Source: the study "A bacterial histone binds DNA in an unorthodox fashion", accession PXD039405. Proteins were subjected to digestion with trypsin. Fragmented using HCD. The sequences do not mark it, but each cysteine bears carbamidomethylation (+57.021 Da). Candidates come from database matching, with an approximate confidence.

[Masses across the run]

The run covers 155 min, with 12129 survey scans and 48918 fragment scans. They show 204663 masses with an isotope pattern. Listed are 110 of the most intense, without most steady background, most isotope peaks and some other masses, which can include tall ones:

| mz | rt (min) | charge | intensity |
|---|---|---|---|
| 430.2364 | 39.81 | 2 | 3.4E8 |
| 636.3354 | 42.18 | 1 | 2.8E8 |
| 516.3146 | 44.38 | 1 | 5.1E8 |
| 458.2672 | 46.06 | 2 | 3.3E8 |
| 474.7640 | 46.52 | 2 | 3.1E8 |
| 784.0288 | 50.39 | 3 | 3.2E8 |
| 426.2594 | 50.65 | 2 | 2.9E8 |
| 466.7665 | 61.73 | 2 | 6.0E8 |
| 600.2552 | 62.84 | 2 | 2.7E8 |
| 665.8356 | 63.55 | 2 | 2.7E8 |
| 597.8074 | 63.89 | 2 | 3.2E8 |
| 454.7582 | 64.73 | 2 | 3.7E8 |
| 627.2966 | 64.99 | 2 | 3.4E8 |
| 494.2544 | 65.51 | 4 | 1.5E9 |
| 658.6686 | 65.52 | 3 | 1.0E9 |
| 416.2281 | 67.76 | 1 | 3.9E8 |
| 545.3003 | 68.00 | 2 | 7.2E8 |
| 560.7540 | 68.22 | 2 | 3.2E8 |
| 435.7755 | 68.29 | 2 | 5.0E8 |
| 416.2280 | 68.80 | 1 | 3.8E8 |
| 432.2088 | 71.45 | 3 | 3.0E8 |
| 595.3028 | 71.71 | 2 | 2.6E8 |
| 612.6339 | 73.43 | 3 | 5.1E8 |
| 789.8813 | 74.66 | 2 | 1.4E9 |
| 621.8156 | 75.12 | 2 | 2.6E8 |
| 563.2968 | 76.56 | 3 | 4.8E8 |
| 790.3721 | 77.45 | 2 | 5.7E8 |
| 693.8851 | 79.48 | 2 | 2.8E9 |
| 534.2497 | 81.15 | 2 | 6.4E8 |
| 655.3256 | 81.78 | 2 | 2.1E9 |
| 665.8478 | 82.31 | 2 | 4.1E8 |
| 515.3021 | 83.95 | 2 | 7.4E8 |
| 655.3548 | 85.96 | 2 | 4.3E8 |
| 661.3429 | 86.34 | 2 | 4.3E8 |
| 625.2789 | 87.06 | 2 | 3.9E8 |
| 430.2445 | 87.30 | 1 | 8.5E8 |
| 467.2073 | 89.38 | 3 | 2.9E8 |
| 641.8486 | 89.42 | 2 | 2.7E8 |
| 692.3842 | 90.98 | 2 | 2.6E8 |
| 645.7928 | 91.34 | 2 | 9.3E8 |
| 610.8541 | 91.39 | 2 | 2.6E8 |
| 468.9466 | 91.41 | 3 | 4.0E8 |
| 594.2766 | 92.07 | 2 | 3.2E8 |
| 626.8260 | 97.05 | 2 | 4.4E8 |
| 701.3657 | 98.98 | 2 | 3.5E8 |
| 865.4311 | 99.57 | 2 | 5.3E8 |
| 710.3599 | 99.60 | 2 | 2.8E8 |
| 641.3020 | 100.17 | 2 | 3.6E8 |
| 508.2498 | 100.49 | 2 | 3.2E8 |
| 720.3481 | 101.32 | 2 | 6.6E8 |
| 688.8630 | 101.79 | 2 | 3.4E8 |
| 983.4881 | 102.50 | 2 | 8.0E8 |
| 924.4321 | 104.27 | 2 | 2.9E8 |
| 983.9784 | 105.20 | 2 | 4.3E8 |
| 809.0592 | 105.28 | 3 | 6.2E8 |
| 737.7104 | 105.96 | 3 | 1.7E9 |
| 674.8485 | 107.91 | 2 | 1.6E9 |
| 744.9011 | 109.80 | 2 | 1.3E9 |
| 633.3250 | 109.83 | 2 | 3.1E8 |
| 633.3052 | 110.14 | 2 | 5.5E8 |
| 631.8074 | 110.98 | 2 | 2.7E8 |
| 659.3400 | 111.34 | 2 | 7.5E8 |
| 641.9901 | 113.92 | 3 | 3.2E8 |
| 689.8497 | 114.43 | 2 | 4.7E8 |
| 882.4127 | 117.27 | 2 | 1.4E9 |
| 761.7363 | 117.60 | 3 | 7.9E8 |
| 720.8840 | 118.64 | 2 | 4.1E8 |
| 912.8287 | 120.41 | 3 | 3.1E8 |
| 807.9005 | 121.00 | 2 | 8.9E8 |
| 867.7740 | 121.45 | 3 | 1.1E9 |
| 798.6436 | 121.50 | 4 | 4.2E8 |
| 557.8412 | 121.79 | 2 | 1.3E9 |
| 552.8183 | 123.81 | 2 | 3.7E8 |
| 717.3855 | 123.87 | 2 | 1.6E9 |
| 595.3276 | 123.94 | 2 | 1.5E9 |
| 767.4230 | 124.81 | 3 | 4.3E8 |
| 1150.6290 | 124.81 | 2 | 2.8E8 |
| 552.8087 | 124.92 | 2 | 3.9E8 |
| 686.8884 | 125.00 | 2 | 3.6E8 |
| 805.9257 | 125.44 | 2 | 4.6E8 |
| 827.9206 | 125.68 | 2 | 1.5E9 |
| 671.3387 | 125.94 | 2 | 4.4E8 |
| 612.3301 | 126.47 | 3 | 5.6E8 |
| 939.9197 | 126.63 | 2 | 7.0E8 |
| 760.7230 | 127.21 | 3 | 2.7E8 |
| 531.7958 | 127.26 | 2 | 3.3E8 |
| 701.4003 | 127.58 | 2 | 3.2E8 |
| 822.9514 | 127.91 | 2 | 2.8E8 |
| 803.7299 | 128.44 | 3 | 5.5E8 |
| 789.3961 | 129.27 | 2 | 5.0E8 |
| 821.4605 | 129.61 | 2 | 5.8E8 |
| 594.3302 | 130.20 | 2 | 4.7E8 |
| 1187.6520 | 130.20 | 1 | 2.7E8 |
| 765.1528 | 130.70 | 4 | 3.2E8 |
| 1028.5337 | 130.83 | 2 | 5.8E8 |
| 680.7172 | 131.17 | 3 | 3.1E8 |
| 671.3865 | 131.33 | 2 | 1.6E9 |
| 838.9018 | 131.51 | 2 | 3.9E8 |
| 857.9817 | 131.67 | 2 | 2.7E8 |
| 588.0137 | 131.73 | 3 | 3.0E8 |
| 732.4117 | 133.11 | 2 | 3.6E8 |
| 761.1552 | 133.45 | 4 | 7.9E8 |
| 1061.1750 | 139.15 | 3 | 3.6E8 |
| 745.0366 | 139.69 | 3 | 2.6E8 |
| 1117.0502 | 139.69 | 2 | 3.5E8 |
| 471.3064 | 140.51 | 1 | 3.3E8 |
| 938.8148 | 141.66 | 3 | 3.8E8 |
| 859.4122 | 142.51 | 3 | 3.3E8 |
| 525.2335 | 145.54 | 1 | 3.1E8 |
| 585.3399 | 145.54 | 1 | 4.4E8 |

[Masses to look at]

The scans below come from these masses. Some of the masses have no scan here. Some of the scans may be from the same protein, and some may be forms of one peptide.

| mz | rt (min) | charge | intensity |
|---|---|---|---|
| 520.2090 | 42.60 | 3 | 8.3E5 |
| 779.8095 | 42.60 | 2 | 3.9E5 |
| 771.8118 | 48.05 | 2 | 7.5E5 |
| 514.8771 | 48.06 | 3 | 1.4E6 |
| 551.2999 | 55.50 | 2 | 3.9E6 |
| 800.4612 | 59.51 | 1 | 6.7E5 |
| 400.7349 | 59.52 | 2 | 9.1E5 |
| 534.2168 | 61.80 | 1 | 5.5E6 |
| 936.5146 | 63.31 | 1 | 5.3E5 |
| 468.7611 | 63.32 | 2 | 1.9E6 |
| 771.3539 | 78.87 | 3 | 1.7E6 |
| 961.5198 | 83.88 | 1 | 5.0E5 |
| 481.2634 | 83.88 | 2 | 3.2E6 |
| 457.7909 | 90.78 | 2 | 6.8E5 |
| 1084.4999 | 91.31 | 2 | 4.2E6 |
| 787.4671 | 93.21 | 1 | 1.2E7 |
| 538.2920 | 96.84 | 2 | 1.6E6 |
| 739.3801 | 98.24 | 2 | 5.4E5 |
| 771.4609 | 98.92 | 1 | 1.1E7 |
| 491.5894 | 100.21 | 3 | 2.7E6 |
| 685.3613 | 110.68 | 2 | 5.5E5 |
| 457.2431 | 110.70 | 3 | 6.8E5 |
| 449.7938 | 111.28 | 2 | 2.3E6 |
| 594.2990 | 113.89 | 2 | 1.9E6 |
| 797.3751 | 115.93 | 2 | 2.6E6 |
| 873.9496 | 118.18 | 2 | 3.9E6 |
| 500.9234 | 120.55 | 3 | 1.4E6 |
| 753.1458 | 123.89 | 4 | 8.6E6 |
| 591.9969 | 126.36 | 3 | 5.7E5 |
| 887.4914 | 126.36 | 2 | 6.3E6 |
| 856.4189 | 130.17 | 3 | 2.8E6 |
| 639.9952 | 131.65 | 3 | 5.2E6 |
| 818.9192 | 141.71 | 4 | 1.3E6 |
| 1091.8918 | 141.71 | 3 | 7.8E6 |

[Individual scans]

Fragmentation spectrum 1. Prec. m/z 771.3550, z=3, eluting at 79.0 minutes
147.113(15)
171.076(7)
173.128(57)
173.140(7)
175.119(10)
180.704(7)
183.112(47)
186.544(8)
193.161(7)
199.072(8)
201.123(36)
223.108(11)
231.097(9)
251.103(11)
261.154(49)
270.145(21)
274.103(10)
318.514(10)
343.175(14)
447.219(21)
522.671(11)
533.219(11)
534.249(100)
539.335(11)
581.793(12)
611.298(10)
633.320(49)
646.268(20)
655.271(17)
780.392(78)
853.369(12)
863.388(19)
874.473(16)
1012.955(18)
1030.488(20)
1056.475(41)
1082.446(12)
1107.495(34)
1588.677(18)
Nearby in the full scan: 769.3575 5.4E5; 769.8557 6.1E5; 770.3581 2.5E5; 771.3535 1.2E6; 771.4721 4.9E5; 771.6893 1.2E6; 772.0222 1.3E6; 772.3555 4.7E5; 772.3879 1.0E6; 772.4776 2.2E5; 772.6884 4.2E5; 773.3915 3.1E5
Peak annotations:
y1: 147.113
a2: 173.128
b2-H2O: 183.112
b2: 201.123
internal-SY-CO: 223.108
internal-TE: 231.097
internal-SY: 251.103
y2: 261.154
b3-H2O: 270.145
internal-SGE: 274.103
y4: 447.219
y5: 534.249
y6: 633.320
y7: 780.392
y15 2+: 863.388
y18 2+: 1012.955
y9: 1030.488
y19 2+: 1056.475
Hits:
- VTSPMAHEQATESYFVSGENK - 99%
Source protein: Uncharacterized protein (Bd1103, Q6MNX4)

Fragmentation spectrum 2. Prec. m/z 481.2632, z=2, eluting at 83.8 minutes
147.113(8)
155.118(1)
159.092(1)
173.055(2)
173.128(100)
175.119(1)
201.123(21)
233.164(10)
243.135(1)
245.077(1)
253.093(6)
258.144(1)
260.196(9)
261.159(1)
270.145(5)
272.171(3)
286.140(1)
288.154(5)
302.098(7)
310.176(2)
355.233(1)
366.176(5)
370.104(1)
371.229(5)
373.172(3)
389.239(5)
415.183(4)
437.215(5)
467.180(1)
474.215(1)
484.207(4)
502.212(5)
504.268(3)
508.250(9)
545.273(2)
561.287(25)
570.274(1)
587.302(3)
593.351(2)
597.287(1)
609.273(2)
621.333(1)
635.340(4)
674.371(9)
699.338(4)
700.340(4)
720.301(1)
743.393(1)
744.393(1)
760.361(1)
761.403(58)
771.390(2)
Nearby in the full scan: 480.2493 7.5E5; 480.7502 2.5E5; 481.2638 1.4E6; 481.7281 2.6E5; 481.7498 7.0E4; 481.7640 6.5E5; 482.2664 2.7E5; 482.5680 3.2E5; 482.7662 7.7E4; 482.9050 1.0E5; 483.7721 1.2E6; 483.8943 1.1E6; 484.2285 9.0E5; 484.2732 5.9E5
Peak annotations:
y1: 147.113
internal-GD: 173.055
a2: 173.128
b2: 201.123
internal-EL: 243.135
internal-DE: 245.077
internal-SLG: 258.144
y2: 260.196
b3-H2O: 270.145
internal-LGD: 286.140
b3: 288.154
internal-GDE: 302.098
y3-H2O: 371.229
internal-SLGD: 373.172
y3: 389.239
internal-LGDE: 415.183
y4: 504.268
y5: 561.287
y6: 674.371
y7-H2O: 743.393
y7: 761.403
Hits:
- SLSLGDELK - 99%
Source protein: 6-hydroxymethylpterin diphosphokinase MptE-like domain-containing protein (Bd1677, Q6MMF6)
Probably co-isolated: DHLAALSQWM[+15.9949]EK, charge 3, m/z 482.23; its peaks: b2 253.093, b3 366.176, b4 437.215, b5 508.250, y4 609.273, b6 621.333

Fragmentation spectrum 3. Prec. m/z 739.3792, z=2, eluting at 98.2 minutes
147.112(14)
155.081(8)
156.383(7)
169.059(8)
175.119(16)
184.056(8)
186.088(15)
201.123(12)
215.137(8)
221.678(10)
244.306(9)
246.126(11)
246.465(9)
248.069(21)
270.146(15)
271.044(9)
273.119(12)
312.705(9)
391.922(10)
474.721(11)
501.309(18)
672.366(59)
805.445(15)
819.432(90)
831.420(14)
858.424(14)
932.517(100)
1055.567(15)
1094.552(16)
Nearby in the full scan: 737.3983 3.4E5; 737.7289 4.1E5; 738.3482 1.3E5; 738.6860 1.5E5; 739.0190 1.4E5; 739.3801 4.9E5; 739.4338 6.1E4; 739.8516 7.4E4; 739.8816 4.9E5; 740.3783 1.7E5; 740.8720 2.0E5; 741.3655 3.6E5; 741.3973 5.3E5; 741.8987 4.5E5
Peak annotations:
y1: 147.112
internal-GP: 155.081
b2-NH3: 169.059
b2: 186.088
internal-SL: 201.123
internal-SC: 248.069
b3: 273.119
y7: 672.366
y8: 819.432
y9: 932.517
Hits:
- GQSCIIFGNGPSLK - 99%
Source protein: 6-hydroxymethylpterin diphosphokinase MptE-like domain-containing protein (Bd1677, Q6MMF6)

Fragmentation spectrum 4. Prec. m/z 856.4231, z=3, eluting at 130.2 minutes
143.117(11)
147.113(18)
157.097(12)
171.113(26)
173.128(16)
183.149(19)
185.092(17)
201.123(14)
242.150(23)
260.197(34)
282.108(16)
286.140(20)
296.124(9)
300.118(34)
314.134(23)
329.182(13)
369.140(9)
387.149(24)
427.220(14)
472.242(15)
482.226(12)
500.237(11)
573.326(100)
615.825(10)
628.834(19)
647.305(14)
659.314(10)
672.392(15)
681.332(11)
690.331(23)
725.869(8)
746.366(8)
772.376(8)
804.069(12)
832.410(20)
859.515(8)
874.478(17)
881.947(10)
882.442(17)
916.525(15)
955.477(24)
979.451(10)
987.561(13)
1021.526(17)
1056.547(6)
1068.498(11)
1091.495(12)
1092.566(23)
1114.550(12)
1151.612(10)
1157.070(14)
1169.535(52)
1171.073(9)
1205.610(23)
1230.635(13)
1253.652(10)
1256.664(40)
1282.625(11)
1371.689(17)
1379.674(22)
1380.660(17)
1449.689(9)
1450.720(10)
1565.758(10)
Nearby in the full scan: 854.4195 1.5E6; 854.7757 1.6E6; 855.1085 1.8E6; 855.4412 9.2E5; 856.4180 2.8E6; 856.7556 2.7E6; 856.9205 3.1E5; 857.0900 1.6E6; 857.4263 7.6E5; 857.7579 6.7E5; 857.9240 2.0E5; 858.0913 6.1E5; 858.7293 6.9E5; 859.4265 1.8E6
Peak annotations:
y1: 147.113
y2: 260.197
internal-PSD-H2O: 282.108
internal-PTD-H2O: 296.124
internal-PSD: 300.118
internal-PTD: 314.134
internal-PSDS: 387.149
internal-PTDL: 427.220
internal-PSDSL: 500.237
y5: 573.326
internal-PSDSLF: 647.305
y6: 672.392
y15 2+: 832.410
y8: 874.478
y16 2+: 881.947
y16 2+ M+1: 882.442
y17 2+: 955.477
y9: 1021.526
y10: 1092.566
Hits:
- SAPSDSLFVVDGYHAFMAVPTDLK - 90%
Source protein: Aminotransferase class V domain-containing protein (Bd3055, Q6MIU3)
Probably co-isolated: AVAVDPGDAGPVIDFLR, charge 2, m/z 856.46; its peaks: b2 171.113, b3 242.150, y8 916.525, y9 987.561, y12 1256.664, y13 1371.689

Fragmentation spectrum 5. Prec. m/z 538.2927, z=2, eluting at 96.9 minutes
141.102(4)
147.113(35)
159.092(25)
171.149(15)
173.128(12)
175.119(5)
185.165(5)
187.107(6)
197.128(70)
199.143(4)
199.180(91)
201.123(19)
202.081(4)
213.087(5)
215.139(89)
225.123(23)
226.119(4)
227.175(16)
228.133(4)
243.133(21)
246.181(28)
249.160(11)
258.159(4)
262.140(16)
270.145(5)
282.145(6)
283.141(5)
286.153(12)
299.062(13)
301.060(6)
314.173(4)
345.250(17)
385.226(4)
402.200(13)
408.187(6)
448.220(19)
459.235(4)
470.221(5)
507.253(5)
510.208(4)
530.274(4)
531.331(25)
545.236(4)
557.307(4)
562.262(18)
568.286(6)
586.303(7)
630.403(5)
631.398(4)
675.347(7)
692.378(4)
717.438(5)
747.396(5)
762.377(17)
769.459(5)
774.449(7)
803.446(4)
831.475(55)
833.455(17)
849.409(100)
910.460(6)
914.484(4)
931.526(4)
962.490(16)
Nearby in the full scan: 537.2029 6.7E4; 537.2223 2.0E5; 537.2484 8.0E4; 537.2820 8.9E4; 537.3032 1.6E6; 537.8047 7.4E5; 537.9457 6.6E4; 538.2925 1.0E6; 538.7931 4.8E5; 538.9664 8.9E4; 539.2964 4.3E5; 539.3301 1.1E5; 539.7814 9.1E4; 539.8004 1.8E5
Peak annotations:
y1: 147.113
immonium W: 159.092
a2: 199.180
b2: 227.175
y2: 262.140
internal-SSLN: 402.200
y3: 448.220
y4-NH3: 545.236
y4: 562.262
y5: 675.347
y6: 762.377
y7: 849.409
y8: 962.490
Hits:
- LLSSLNWDK - 99%
Source protein: Aminotransferase class V domain-containing protein (Bd3055, Q6MIU3)
Probably co-isolated: EIGGSVWVVK, charge 2, m/z 537.30; its peaks: b2 243.133, y2 246.181, y3 345.250, y4 531.331, y7 774.449, y8 831.475

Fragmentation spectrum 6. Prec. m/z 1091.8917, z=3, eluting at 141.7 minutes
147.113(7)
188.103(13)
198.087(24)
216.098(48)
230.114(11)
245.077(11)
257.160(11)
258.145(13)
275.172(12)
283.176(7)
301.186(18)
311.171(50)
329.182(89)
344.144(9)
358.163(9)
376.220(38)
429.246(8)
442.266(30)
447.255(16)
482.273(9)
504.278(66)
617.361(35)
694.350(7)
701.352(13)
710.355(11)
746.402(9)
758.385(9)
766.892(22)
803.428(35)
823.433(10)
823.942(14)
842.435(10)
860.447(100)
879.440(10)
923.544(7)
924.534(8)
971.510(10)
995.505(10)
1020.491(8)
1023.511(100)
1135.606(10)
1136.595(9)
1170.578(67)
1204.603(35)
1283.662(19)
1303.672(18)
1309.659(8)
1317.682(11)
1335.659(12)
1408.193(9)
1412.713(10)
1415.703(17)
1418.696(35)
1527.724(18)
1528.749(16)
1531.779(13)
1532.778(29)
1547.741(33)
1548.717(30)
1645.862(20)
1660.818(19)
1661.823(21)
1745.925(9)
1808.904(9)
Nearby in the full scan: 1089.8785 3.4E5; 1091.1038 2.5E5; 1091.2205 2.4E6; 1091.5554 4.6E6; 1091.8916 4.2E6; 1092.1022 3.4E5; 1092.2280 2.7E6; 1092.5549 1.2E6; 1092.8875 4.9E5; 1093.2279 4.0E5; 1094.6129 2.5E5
Peak annotations:
y1: 147.113
a2: 188.103
b2-H2O: 198.087
b2: 216.098
internal-TQ: 230.114
internal-DE: 245.077
y2-H2O: 257.160
y2-NH3: 258.145
y2: 275.172
a3: 301.186
b3-H2O: 311.171
b3: 329.182
internal-VDE: 344.144
internal-DEL: 358.163
y3: 376.220
y4-H2O: 429.246
b4: 442.266
y4: 447.255
internal-PDIR: 482.273
y5: 504.278
y6: 617.361
internal-PDIRPD: 694.350
y7: 746.402
b13-NH3 2+: 758.385
b13 2+: 766.892
y8: 803.428
b14 2+: 823.433
y9-H2O: 842.435
y9: 860.447
y10: 1023.511
b10: 1135.606
y11: 1170.578
y12: 1283.662
y23 2+: 1309.659
y13: 1412.713
y25 2+: 1415.703
y14: 1527.724
b13: 1532.778
b14: 1645.862
Hits:
- NTILPDIRPDYYALVDELFYGGEIGATQK at M+2 - 99%
Source protein: 6-hydroxymethylpterin diphosphokinase MptE-like domain-containing protein (Bd1677, Q6MMF6)

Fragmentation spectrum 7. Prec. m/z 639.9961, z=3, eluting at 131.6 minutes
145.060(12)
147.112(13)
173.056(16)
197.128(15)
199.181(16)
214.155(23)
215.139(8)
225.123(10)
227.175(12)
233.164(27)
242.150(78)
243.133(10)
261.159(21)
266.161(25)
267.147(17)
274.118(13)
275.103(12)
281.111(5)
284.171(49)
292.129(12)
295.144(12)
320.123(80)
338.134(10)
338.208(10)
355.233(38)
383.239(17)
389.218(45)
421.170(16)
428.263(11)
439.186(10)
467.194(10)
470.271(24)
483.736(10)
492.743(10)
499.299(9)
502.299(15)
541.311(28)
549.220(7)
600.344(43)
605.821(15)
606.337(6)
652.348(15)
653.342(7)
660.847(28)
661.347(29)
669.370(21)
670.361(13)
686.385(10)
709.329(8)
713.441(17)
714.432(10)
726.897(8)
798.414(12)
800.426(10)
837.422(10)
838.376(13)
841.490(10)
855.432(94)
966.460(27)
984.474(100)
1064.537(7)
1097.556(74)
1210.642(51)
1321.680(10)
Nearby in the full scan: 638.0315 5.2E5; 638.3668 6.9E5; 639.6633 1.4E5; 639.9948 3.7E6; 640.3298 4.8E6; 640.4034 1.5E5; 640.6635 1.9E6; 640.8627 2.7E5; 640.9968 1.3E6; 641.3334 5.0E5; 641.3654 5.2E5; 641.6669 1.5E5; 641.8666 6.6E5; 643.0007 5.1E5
Peak annotations:
a2: 145.060
y1: 147.112
b2: 173.056
internal-LL-CO: 199.181
internal-LQ-CO: 214.155
internal-LE-CO: 215.139
internal-LE-H2O: 225.123
internal-LL: 227.175
internal-FL-CO: 233.164
internal-LQ: 242.150
internal-LE: 243.133
internal-FL: 261.159
y2-H2O: 266.161
y2-NH3: 267.147
y2: 284.171
a3: 292.129
internal-FF: 295.144
b3: 320.123
internal-LQL: 355.233
y3: 383.239
internal-FLQ: 389.218
b4: 467.194
y4: 470.271
y9-H2O 2+: 483.736
y9 2+: 492.743
internal-FLQL: 502.299
y5: 541.311
y11 2+: 605.821
y6-NH3: 652.348
y12-H2O 2+: 660.847
y12-NH3 2+: 661.347
y6: 669.370
y7: 798.414
y8-H2O: 837.422
y8: 855.432
y9-H2O: 966.460
y9: 984.474
y10: 1097.556
y11: 1210.642
y12-NH3: 1321.680
Hits:
- DGFFLQLLEGEQASVHK - 99%
Source protein: BLUF domain-containing protein (Bd0763, Q6MPS8)

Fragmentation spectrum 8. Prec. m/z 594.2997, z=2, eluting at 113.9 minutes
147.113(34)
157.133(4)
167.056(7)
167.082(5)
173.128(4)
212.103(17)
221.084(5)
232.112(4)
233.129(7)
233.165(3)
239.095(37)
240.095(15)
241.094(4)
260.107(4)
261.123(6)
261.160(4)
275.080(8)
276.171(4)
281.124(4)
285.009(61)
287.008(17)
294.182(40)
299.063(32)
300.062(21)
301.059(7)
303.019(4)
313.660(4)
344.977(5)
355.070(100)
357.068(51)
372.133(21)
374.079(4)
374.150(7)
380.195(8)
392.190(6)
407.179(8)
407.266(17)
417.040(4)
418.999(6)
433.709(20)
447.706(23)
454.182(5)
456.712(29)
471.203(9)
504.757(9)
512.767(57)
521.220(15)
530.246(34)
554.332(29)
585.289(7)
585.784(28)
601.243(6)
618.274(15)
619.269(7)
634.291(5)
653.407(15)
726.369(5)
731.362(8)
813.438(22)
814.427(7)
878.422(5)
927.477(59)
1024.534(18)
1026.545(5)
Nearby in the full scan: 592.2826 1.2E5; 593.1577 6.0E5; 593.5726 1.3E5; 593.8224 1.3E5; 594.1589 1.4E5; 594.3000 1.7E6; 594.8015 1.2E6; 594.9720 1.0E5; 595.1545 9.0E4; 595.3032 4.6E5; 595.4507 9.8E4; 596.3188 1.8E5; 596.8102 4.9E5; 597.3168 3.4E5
Peak annotations:
y1: 147.113
a2: 233.129
b2: 261.123
y2-H2O: 276.171
y2: 294.182
internal-PNC: 372.133
internal-NCV: 374.150
internal-CVF: 407.179
y3: 407.266
internal-PNCV: 471.203
y8 2+: 512.767
internal-NCVF: 521.220
y4: 554.332
precursor-H2O 2+: 585.289
precursor-NH3 2+: 585.784
internal-PNCVF: 618.274
y5: 653.407
y6: 813.438
y7: 927.477
y8: 1024.534
Hits:
- YPNCVFLFK - 99%
Source protein: 6-hydroxymethylpterin diphosphokinase MptE-like domain-containing protein (Bd1677, Q6MMF6)

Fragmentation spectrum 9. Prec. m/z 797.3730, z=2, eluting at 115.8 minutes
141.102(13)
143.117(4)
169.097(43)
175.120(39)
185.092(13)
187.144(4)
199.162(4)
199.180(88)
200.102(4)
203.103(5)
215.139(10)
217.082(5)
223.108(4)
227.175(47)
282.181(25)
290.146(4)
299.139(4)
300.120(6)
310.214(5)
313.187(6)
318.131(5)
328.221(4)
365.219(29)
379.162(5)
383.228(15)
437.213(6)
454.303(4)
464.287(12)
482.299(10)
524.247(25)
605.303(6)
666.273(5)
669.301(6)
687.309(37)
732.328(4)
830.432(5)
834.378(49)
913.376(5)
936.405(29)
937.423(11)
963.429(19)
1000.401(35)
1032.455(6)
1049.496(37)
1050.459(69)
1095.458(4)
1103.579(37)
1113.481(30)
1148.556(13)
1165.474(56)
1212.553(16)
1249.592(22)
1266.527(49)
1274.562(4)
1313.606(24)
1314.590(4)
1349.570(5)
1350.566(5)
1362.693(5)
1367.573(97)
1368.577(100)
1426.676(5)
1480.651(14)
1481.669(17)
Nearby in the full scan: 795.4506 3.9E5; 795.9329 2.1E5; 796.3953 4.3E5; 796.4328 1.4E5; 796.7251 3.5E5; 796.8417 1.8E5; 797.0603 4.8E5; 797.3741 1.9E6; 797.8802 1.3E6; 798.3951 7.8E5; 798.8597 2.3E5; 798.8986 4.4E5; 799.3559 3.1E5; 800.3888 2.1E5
Peak annotations:
y1: 175.120
internal-TT-H2O: 185.092
internal-LT-CO: 187.144
a2: 199.180
internal-TT: 203.103
internal-LT: 215.139
internal-TD: 217.082
b2: 227.175
y2: 290.146
internal-TTD-H2O: 300.120
b3-H2O: 310.214
internal-TTD: 318.131
b3: 328.221
y3: 437.213
y4: 524.247
y5-H2O: 669.301
y5: 687.309
y12-NH3 2+: 732.328
y6: 834.378
y7: 963.429
y8-H2O: 1032.455
y8: 1050.459
y9: 1165.474
y10: 1266.527
y11-H2O: 1349.570
y11-NH3: 1350.566
y11: 1367.573
y11 M+1: 1368.577
y12: 1480.651
Hits:
- ILTTDSEFYSFDR - 99%
Source protein: Aminotransferase class V domain-containing protein (Bd3055, Q6MIU3)

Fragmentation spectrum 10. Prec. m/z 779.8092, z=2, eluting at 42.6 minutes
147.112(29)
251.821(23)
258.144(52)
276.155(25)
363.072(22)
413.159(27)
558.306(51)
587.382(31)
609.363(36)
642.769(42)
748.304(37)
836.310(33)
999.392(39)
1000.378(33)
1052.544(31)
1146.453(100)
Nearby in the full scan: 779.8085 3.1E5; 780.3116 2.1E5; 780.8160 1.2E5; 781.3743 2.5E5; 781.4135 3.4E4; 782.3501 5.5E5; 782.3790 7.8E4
Peak annotations:
y1: 147.112
y2-H2O: 258.144
y2: 276.155
b3: 413.159
y8: 999.392
y9: 1146.453
Hits:
- M[+15.9949]QHFYDNESDEK - 90%
Source protein: 6-hydroxymethylpterin diphosphokinase MptE-like domain-containing protein (Bd1677, Q6MMF6)

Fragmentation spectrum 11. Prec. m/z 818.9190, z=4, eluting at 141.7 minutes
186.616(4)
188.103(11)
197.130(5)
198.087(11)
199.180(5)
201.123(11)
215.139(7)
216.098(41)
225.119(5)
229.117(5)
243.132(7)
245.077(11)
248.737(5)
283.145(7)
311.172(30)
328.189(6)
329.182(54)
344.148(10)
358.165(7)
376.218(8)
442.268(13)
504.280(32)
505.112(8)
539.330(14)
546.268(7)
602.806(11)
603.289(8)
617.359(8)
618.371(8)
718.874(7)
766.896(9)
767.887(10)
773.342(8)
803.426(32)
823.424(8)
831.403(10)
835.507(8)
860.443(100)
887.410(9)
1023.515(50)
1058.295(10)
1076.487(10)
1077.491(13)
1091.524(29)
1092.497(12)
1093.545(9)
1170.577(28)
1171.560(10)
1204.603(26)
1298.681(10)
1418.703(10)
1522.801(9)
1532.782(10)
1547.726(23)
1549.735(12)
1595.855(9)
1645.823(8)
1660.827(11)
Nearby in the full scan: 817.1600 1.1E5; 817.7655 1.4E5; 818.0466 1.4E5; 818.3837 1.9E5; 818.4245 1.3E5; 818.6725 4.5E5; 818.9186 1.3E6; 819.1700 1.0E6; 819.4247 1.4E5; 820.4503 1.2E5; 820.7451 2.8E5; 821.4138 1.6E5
Peak annotations:
a2: 188.103
internal-TI-H2O: 197.130
b2-H2O: 198.087
internal-DI-CO: 201.123
internal-TI: 215.139
b2: 216.098
internal-DI: 229.117
internal-EL: 243.132
internal-DE: 245.077
b3-H2O: 311.172
internal-LVD: 328.189
b3: 329.182
internal-VDE: 344.148
y3: 376.218
b4: 442.268
y5: 504.280
y6: 617.359
b13 2+: 766.896
y8: 803.426
b14 2+: 823.424
y9: 860.443
y10: 1023.515
y11: 1170.577
b11: 1298.681
b13: 1532.782
Hits:
- NTILPDIRPDYYALVDELFYGGEIGATQK at M+1 - 90%
Source protein: 6-hydroxymethylpterin diphosphokinase MptE-like domain-containing protein (Bd1677, Q6MMF6)

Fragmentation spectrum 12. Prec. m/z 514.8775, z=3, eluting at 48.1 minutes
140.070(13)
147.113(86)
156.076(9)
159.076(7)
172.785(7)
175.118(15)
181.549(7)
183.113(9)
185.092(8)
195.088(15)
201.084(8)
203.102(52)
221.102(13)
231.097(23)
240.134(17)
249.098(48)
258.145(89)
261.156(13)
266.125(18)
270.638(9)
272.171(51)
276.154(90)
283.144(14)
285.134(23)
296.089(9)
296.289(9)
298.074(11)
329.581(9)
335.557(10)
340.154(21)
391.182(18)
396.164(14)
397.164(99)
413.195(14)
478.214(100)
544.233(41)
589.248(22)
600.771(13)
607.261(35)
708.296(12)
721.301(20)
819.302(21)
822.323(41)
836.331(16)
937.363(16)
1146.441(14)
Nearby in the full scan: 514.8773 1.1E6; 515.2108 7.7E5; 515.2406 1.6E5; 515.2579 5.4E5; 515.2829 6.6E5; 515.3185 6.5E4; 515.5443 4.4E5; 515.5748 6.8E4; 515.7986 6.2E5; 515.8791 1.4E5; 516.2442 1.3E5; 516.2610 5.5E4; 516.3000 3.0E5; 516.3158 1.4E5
Compared with scan 10, the neutral mass is about 15.99 Da lighter. Recurring here: scan 10's y1, y2 and y9. Shifted by that mass: that scan's b3 to 397.164.
Peak annotations:
y1: 147.113
y4-NH3 2+: 231.097
y2-H2O: 258.145
internal-QH: 266.125
y2: 276.154
internal-HF: 285.134
y3: 391.182
b3: 397.164
internal-QHF: 413.195
y4: 478.214
b4: 544.233
y5-H2O: 589.248
y5: 607.261
y6: 721.301
y7-NH3: 819.302
b6: 822.323
y7: 836.331
y9: 1146.441
Hits:
- MQHFYDNESDEK - 99%
Source protein: 6-hydroxymethylpterin diphosphokinase MptE-like domain-containing protein (Bd1677, Q6MMF6)

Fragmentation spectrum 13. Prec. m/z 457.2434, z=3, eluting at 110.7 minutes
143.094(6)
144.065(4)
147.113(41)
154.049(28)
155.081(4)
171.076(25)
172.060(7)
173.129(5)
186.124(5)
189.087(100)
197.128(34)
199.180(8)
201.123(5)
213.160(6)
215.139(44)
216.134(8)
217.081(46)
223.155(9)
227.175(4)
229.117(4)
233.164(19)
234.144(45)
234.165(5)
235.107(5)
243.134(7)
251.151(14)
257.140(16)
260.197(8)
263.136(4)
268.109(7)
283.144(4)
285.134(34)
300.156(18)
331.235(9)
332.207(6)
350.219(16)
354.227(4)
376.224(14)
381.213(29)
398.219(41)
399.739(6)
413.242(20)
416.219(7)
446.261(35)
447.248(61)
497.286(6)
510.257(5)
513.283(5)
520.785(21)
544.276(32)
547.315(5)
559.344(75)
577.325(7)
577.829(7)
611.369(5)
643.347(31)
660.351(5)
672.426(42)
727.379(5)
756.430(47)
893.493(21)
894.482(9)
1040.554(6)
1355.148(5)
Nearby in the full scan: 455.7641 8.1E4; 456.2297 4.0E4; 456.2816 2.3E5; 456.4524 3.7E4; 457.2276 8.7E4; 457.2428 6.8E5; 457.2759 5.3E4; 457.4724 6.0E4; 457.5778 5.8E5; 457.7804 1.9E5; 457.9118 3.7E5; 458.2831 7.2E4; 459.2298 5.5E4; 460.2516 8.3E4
Peak annotations:
y1: 147.113
a2: 189.087
internal-LV: 213.160
y2-H2O: 216.134
b2: 217.081
internal-HL-CO: 223.155
y2: 234.144
internal-FS: 235.107
internal-HL: 251.151
internal-FH-CO: 257.140
internal-VY: 263.136
internal-FH: 285.134
internal-HLV: 350.219
internal-LVY: 376.224
y3: 381.213
internal-IFH: 398.219
y7 2+: 447.248
internal-FHLV: 497.286
internal-HLVY: 513.283
y8 2+: 520.785
y4: 544.276
y9 2+: 577.325
y9 2+ M+1: 577.829
y5: 643.347
b6: 727.379
y6: 756.430
y7: 893.493
y8: 1040.554
Hits:
- SEIFHLVYFSK - 99%
Source protein: BLUF domain-containing protein (Bd0763, Q6MPS8)
Probably co-isolated: ELLLDAIK, charge 2, m/z 457.78; its peaks: b2 243.134, y2 260.197, y3 331.235, y4 446.261, y5 559.344, y6 672.426

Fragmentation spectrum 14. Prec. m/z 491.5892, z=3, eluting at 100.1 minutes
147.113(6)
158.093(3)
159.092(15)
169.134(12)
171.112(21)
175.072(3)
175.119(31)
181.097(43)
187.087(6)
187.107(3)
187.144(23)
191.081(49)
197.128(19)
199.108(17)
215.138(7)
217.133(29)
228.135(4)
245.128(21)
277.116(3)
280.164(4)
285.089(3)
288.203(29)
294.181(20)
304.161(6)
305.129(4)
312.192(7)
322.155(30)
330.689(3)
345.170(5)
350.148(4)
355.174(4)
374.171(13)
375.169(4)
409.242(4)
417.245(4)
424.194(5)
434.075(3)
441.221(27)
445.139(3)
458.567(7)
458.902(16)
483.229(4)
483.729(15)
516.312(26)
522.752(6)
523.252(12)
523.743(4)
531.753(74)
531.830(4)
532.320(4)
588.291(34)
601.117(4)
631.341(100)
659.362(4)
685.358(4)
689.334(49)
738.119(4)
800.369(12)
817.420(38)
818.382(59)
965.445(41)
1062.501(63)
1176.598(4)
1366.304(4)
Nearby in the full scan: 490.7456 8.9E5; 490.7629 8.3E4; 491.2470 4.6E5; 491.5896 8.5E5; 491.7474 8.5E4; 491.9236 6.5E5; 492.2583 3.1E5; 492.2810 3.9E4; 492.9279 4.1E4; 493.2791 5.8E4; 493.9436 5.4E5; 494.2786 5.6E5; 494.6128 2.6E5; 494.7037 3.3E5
Peak annotations:
y1-NH3: 158.093
a2: 169.134
internal-PT-CO: 171.112
y1: 175.119
internal-PT-H2O: 181.097
internal-TL-CO: 187.144
b2: 197.128
internal-PT: 199.108
internal-TL: 215.138
internal-PF-CO: 217.133
internal-PF: 245.128
internal-FE: 277.116
b3-H2O: 280.164
internal-PTL-H2O: 294.181
y2: 304.161
internal-PTL: 312.192
y5 2+: 345.170
internal-PFE: 374.171
internal-PTLP: 409.242
y3-NH3: 424.194
y3: 441.221
y11 3+: 458.567
y7 2+: 483.229
y8-H2O 2+: 522.752
y8 2+: 531.753
y4: 588.291
internal-PTLPFE: 685.358
y5: 689.334
y6-H2O: 800.369
y6: 818.382
y7: 965.445
y8: 1062.501
Hits:
- VPTLPFETFHER - 99%
Source protein: Aminotransferase class V domain-containing protein (Bd3055, Q6MIU3)
Probably co-isolated: YWDVELR, charge 2, m/z 490.75; its peaks: y2 288.203, b2 350.148, y3 417.245, y4 516.312, y5 631.341, y6 817.420

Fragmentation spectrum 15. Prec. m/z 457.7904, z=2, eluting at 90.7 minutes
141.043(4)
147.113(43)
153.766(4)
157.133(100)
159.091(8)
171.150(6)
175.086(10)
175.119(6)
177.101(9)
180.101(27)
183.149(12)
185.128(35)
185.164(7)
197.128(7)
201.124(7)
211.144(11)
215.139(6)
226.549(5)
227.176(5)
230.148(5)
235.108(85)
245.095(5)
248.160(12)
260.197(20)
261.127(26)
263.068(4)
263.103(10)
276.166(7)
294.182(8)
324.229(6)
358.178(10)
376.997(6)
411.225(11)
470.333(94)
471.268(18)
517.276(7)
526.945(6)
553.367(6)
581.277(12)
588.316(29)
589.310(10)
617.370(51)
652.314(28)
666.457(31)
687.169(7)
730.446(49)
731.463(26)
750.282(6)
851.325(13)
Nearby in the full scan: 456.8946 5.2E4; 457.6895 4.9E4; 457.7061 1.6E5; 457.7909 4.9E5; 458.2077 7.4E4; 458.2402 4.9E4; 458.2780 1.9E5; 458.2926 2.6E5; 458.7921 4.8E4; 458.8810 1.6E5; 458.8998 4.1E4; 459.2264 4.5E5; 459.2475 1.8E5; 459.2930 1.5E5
Peak annotations:
y1: 147.113
a2: 157.133
internal-PI-CO: 183.149
b2: 185.128
internal-PI: 211.144
internal-LI: 227.176
internal-M[+15.9949]P: 245.095
y2: 260.197
internal-IM[+15.9949]: 261.127
internal-PIL: 324.229
internal-IM[+15.9949]P: 358.178
y4: 470.333
y5-CH4SO: 553.367
y5: 617.370
y6-CH4SO: 666.457
y6: 730.446
Hits:
- ALIM[+15.9949]PILK - 99%
Source protein: BLUF domain-containing protein (Bd0763, Q6MPS8)

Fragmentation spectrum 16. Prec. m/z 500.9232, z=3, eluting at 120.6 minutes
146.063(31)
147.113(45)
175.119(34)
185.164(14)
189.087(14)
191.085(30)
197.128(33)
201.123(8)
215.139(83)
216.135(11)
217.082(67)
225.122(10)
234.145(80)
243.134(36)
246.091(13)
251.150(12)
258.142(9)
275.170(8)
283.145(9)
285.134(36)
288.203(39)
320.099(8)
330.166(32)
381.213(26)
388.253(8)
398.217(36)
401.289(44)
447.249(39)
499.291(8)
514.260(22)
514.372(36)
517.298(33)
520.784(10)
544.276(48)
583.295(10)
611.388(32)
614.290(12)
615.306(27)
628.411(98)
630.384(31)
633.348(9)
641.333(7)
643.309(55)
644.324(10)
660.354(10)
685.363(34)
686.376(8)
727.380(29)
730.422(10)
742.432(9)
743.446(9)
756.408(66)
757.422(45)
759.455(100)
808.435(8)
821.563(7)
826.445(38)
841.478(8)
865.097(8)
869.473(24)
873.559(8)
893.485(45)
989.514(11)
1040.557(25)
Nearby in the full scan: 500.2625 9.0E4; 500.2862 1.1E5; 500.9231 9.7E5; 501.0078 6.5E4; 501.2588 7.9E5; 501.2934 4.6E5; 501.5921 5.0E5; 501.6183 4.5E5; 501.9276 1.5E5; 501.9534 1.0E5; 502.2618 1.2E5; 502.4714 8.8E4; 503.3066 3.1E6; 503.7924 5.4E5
Against scan 13, this peptide measures about 131.04 Da heavier. Recurring here: scan 13's y1, y2, y3, y4, y7, y7 2+, y8 and y8 2+.
Peak annotations:
y1: 147.113
a2: 191.085
y2-H2O: 216.135
y2: 234.145
internal-SEI: 330.166
y3: 381.213
internal-IFH: 398.217
y7 2+: 447.249
y8 2+: 520.784
y4: 544.276
y11 2+: 685.363
y7: 893.485
y8: 1040.557
Hits:
- MSEIFHLVYFSK - 99%
Source protein: BLUF domain-containing protein (Bd0763, Q6MPS8)
Probably co-isolated: ERLDELLIEIQK, charge 3, m/z 500.29; its peaks: y2 275.170, y3 388.253, b4 514.260, y4 517.298, y5 630.384, b5 643.309, b7 869.473

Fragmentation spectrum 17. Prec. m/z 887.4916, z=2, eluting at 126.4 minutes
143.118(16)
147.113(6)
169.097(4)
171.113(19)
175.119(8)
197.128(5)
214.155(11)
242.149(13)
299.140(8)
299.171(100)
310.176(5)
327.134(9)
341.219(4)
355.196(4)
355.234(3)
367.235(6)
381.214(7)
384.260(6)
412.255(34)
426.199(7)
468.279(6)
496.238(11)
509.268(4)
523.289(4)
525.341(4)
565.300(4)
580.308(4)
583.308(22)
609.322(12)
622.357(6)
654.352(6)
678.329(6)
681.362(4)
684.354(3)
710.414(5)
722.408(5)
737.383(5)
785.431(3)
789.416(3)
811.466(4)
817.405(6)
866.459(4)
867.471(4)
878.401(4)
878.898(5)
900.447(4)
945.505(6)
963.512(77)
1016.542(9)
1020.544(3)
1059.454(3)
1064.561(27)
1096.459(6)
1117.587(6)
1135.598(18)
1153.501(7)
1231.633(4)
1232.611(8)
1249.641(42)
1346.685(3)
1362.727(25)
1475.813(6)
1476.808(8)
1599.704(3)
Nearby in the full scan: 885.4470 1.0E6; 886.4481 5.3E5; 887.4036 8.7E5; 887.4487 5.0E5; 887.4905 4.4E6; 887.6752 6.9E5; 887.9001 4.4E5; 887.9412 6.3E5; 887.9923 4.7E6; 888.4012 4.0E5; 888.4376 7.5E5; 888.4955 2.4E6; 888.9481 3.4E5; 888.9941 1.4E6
Peak annotations:
a2: 143.118
y1: 147.113
b2: 171.113
internal-IQ-CO: 214.155
internal-IQ: 242.149
b3: 299.171
y2: 310.176
internal-IIN: 341.219
internal-PGSL: 355.196
internal-IQI: 355.234
y3: 381.214
a4: 384.260
b4: 412.255
internal-PGSLL: 468.279
y4: 496.238
b5: 525.341
internal-PGSLLD: 583.308
y5: 609.322
b6-NH3: 622.357
b7: 710.414
y6: 722.408
b8: 811.466
y8: 866.459
y9-H2O: 945.505
y9: 963.512
y10: 1064.561
y11-H2O: 1117.587
y11: 1135.598
y12-H2O: 1231.633
y12-NH3: 1232.611
y12: 1249.641
y13: 1362.727
y14: 1475.813
y14 M+1: 1476.808
Hits:
- GIQIINATPGSLLDAYK - 99%
Source protein: 6-hydroxymethylpterin diphosphokinase MptE-like domain-containing protein (Bd1677, Q6MMF6)

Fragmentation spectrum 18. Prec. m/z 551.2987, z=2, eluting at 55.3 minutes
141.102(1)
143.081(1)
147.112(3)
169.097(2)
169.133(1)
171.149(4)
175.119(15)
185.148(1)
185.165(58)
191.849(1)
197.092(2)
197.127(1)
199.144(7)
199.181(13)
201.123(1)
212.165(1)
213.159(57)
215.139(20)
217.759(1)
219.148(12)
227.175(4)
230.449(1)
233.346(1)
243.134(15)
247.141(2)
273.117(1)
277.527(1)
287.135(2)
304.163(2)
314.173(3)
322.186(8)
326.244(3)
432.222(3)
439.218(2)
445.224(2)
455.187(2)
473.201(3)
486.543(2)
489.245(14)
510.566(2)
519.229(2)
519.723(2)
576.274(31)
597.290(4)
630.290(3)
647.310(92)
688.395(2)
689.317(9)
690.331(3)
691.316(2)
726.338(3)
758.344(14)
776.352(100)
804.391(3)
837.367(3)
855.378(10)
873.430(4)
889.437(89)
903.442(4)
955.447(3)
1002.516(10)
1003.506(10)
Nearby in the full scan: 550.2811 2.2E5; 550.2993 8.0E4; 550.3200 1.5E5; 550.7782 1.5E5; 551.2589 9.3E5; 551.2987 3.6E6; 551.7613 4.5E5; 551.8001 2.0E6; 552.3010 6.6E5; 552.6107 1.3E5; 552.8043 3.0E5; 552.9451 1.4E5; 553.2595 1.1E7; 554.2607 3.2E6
Peak annotations:
y1: 175.119
a2: 185.165
internal-LI-CO: 199.181
b2: 213.159
internal-IE-CO: 215.139
internal-LI: 227.175
internal-IE: 243.134
internal-SGQ: 273.117
y2-NH3: 287.135
y2: 304.163
internal-IEA: 314.173
b3: 326.244
y3: 432.222
y8 2+: 445.224
y4: 489.245
y5: 576.274
y6-NH3: 630.290
y6: 647.310
y7-H2O: 758.344
y7: 776.352
y8: 889.437
y9: 1002.516
Hits:
- VLIEASGQER - 99%
Source protein: BLUF domain-containing protein (Bd0763, Q6MPS8)

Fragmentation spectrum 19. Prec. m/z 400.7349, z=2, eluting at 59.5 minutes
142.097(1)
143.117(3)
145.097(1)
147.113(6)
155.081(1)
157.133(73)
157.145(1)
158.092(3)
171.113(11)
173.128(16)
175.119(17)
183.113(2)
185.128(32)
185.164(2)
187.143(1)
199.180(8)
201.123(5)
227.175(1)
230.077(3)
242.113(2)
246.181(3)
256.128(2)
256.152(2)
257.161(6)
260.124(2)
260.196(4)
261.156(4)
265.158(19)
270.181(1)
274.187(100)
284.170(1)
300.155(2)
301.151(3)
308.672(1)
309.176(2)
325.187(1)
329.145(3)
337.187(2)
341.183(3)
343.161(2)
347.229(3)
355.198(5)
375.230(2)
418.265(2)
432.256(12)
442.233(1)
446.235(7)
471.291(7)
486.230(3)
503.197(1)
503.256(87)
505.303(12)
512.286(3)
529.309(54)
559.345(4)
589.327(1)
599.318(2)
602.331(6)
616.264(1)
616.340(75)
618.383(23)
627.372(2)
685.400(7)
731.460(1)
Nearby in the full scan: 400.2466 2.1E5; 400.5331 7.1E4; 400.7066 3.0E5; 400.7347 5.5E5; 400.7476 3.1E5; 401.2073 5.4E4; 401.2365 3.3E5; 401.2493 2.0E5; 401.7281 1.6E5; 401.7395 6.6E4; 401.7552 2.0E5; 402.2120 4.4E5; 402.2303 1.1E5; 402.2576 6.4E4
Peak annotations:
internal-IG-CO: 143.117
a2: 157.133
y1-NH3: 158.092
internal-IG: 171.113
y1: 175.119
b2: 185.128
internal-LI-CO: 199.180
internal-LI: 227.175
internal-GGD: 230.077
y2-NH3: 257.161
y2: 274.187
y6 2+: 308.672
internal-GGDV: 329.145
internal-IGGD: 343.161
y4: 446.235
y5-NH3: 486.230
y5: 503.256
y6-NH3: 599.318
y6: 616.340
Hits:
- ALIGGDVR - 99%
Source protein: 6-hydroxymethylpterin diphosphokinase MptE-like domain-containing protein (Bd1677, Q6MMF6)

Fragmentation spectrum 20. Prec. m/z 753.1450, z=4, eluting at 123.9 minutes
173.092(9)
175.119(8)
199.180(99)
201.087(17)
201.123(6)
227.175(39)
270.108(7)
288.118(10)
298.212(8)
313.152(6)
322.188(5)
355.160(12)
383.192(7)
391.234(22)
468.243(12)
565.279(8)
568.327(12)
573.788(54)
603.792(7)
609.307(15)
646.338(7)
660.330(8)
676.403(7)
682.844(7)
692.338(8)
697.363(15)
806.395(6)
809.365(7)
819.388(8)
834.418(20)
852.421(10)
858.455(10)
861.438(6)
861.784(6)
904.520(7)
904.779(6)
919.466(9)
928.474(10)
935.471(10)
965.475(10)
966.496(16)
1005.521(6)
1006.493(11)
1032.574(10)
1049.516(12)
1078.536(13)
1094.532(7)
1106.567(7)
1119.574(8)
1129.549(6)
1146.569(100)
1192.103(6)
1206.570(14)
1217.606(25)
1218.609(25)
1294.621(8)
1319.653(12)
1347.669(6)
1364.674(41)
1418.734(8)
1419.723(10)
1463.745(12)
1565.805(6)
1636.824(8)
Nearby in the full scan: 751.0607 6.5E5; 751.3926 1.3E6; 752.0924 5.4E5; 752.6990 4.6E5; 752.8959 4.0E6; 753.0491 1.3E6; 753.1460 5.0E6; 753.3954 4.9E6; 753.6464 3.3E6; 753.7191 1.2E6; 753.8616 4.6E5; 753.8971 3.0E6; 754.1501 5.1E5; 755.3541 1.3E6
Peak annotations:
internal-AE-CO: 173.092
y1: 175.119
a2: 199.180
internal-AE: 201.087
internal-SL: 201.123
b2: 227.175
internal-AES-H2O: 270.108
internal-AES: 288.118
b3: 298.212
internal-PNT: 313.152
y2: 322.188
y7 2+: 468.243
y9-NH3 2+: 565.279
y4: 568.327
y9 2+: 573.788
y10 2+: 609.307
y11 2+: 682.844
y5: 697.363
y6: 834.418
y22 3+: 861.784
y23 3+: 904.779
y24 3+: 928.474
y7: 935.471
y16 2+: 966.496
y8: 1049.516
y18 2+: 1078.536
y9-NH3: 1129.549
y9: 1146.569
y20 2+: 1192.103
y10: 1217.606
y10 M+1: 1218.609
y11-NH3: 1347.669
y11: 1364.674
y12: 1463.745
Hits:
- LIAESLNLSHPEQ[+0.9840]IVFAPNTHEFVFR - 80%
- LIAESLN[+0.9840]LSHPEQIVFAPNTHEFVFR - 5%
Same sequence; the site is what is uncertain.
Source protein: Aminotransferase class V domain-containing protein (Bd3055, Q6MIU3)

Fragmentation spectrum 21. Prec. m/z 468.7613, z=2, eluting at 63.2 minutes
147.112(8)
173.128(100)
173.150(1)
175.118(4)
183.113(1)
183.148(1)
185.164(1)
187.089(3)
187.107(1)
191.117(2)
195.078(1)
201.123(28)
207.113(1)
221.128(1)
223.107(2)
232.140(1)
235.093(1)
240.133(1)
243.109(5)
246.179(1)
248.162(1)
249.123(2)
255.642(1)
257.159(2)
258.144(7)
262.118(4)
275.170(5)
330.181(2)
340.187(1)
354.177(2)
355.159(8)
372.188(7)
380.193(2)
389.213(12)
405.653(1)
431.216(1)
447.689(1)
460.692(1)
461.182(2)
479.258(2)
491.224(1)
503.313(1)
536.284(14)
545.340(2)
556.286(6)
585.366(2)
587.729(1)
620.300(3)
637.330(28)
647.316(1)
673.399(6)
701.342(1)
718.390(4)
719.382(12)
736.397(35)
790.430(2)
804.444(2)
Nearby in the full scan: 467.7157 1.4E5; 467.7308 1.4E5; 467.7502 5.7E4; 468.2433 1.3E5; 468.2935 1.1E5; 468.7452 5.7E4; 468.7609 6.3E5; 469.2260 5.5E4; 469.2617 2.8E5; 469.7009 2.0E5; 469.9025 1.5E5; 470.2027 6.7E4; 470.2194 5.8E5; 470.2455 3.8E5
Peak annotations:
y1: 147.112
a2: 173.128
b2-H2O: 183.113
b2: 201.123
internal-TF-CO: 221.128
internal-NQ: 243.109
internal-TF: 249.123
y2-H2O: 257.159
y2-NH3: 258.144
internal-FN: 262.118
y2: 275.170
y3-NH3: 372.188
y3: 389.213
internal-TFNQ: 491.224
y4: 536.284
y5-NH3: 620.300
y5: 637.330
y6-H2O: 718.390
y6: 736.397
Hits:
- SIVTFNQK - 99%
Source protein: 6-hydroxymethylpterin diphosphokinase MptE-like domain-containing protein (Bd1677, Q6MMF6)

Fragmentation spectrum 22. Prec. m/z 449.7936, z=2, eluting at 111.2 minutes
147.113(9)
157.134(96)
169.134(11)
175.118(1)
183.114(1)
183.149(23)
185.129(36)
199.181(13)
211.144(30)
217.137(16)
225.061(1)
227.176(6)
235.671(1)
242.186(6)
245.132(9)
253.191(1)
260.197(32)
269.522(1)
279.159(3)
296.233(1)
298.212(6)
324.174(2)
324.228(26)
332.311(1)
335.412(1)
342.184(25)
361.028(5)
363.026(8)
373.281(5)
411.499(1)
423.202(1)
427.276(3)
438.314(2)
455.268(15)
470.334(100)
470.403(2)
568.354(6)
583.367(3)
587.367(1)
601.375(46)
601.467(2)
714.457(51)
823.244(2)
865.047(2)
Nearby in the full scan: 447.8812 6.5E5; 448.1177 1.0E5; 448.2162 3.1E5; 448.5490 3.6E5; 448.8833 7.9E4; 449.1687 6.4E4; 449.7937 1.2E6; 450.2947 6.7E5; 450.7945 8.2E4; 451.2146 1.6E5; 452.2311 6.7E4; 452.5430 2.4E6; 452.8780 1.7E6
Relative to scan 15, the neutral mass is about 15.99 Da lighter. The peaks in common include that scan's b2, y1, y2 and y4. Shifted by that mass: that scan's y5 to 601.375, y6 to 714.457.
Peak annotations:
y1: 147.113
a2: 157.134
internal-PI-CO: 183.149
b2: 185.129
internal-LI-CO: 199.181
internal-PI: 211.144
internal-IM-CO: 217.137
internal-LI: 227.176
y4 2+: 235.671
y2-H2O: 242.186
internal-IM: 245.132
y2: 260.197
b3: 298.212
internal-PIL: 324.228
internal-IMP: 342.184
y3: 373.281
internal-LIMP: 455.268
y4: 470.334
y5: 601.375
y6: 714.457
Hits:
- ALIMPILK - 99%
Source protein: BLUF domain-containing protein (Bd0763, Q6MPS8)

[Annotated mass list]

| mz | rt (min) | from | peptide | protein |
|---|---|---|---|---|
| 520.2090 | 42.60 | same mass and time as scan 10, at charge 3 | M[+15.9949]QHFYDNESDEK | 6-hydroxymethylpterin diphosphokinase MptE-like domain-containing protein (Q6MMF6) |
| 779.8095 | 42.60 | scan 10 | M[+15.9949]QHFYDNESDEK | 6-hydroxymethylpterin diphosphokinase MptE-like domain-containing protein (Q6MMF6) |
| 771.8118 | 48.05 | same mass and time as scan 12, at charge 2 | MQHFYDNESDEK | 6-hydroxymethylpterin diphosphokinase MptE-like domain-containing protein (Q6MMF6) |
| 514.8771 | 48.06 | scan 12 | MQHFYDNESDEK | 6-hydroxymethylpterin diphosphokinase MptE-like domain-containing protein (Q6MMF6) |
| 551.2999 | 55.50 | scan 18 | VLIEASGQER | BLUF domain-containing protein (Q6MPS8) |
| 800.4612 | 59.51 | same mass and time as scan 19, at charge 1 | ALIGGDVR | 6-hydroxymethylpterin diphosphokinase MptE-like domain-containing protein (Q6MMF6) |
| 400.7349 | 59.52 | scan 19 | ALIGGDVR | 6-hydroxymethylpterin diphosphokinase MptE-like domain-containing protein (Q6MMF6) |
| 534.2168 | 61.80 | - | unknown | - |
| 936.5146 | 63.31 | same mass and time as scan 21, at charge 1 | SIVTFNQK | 6-hydroxymethylpterin diphosphokinase MptE-like domain-containing protein (Q6MMF6) |
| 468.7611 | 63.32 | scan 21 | SIVTFNQK | 6-hydroxymethylpterin diphosphokinase MptE-like domain-containing protein (Q6MMF6) |
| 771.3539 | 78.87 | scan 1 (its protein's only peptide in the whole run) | VTSPMAHEQATESYFVSGENK | Uncharacterized protein (Q6MNX4) (rests on one peptide) |
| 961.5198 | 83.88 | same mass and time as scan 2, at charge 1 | SLSLGDELK | 6-hydroxymethylpterin diphosphokinase MptE-like domain-containing protein (Q6MMF6) |
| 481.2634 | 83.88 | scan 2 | SLSLGDELK | 6-hydroxymethylpterin diphosphokinase MptE-like domain-containing protein (Q6MMF6) |
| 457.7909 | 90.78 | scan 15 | ALIM[+15.9949]PILK | BLUF domain-containing protein (Q6MPS8) |
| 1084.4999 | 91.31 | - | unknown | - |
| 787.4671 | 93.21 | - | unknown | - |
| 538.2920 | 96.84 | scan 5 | LLSSLNWDK | Aminotransferase class V domain-containing protein (Q6MIU3) |
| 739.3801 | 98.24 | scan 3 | GQSCIIFGNGPSLK | 6-hydroxymethylpterin diphosphokinase MptE-like domain-containing protein (Q6MMF6) |
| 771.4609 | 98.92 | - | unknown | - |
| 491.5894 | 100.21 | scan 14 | VPTLPFETFHER | Aminotransferase class V domain-containing protein (Q6MIU3) |
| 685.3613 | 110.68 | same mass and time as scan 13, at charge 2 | SEIFHLVYFSK | BLUF domain-containing protein (Q6MPS8) |
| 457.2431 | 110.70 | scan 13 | SEIFHLVYFSK | BLUF domain-containing protein (Q6MPS8) |
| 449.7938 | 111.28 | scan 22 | ALIMPILK | BLUF domain-containing protein (Q6MPS8) |
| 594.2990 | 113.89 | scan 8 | YPNCVFLFK | 6-hydroxymethylpterin diphosphokinase MptE-like domain-containing protein (Q6MMF6) |
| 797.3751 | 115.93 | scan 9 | ILTTDSEFYSFDR | Aminotransferase class V domain-containing protein (Q6MIU3) |
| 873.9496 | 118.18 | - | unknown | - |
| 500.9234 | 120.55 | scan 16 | MSEIFHLVYFSK | BLUF domain-containing protein (Q6MPS8) |
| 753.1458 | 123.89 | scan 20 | LIAESLNLSHPEQ[+0.9840]IVFAPNTHEFVFR (site uncertain) | Aminotransferase class V domain-containing protein (Q6MIU3) |
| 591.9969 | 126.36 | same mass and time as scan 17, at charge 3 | GIQIINATPGSLLDAYK | 6-hydroxymethylpterin diphosphokinase MptE-like domain-containing protein (Q6MMF6) |
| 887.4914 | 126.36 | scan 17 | GIQIINATPGSLLDAYK | 6-hydroxymethylpterin diphosphokinase MptE-like domain-containing protein (Q6MMF6) |
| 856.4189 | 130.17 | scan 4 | SAPSDSLFVVDGYHAFMAVPTDLK | Aminotransferase class V domain-containing protein (Q6MIU3) |
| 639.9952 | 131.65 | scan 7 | DGFFLQLLEGEQASVHK | BLUF domain-containing protein (Q6MPS8) |
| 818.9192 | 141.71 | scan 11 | NTILPDIRPDYYALVDELFYGGEIGATQK at M+1 | 6-hydroxymethylpterin diphosphokinase MptE-like domain-containing protein (Q6MMF6) |
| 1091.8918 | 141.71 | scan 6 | NTILPDIRPDYYALVDELFYGGEIGATQK at M+2 | 6-hydroxymethylpterin diphosphokinase MptE-like domain-containing protein (Q6MMF6) |

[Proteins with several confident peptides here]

- Scans 2, 3, 6, 8, 10, 11, 12, 17, 19 and 21: 8 peptides of 6-hydroxymethylpterin diphosphokinase MptE-like domain-containing protein (Bd1677, Q6MMF6). These scans cover residues 47-60, 81-109, 114-122, 141-156, 200-220 and 240-256 of its 261 residues.
- Scans 4, 5, 9, 14 and 20: 5 peptides of Aminotransferase class V domain-containing protein (Bd3055, Q6MIU3). These scans cover residues 64-98, 102-114, 130-141 and 175-198 of its 382 residues.
- Scans 7, 13, 15, 16, 18 and 22: 5 peptides of BLUF domain-containing protein (Bd0763, Q6MPS8). These scans cover residues 1-12, 46-62, 78-87 and 125-132 of its 142 residues.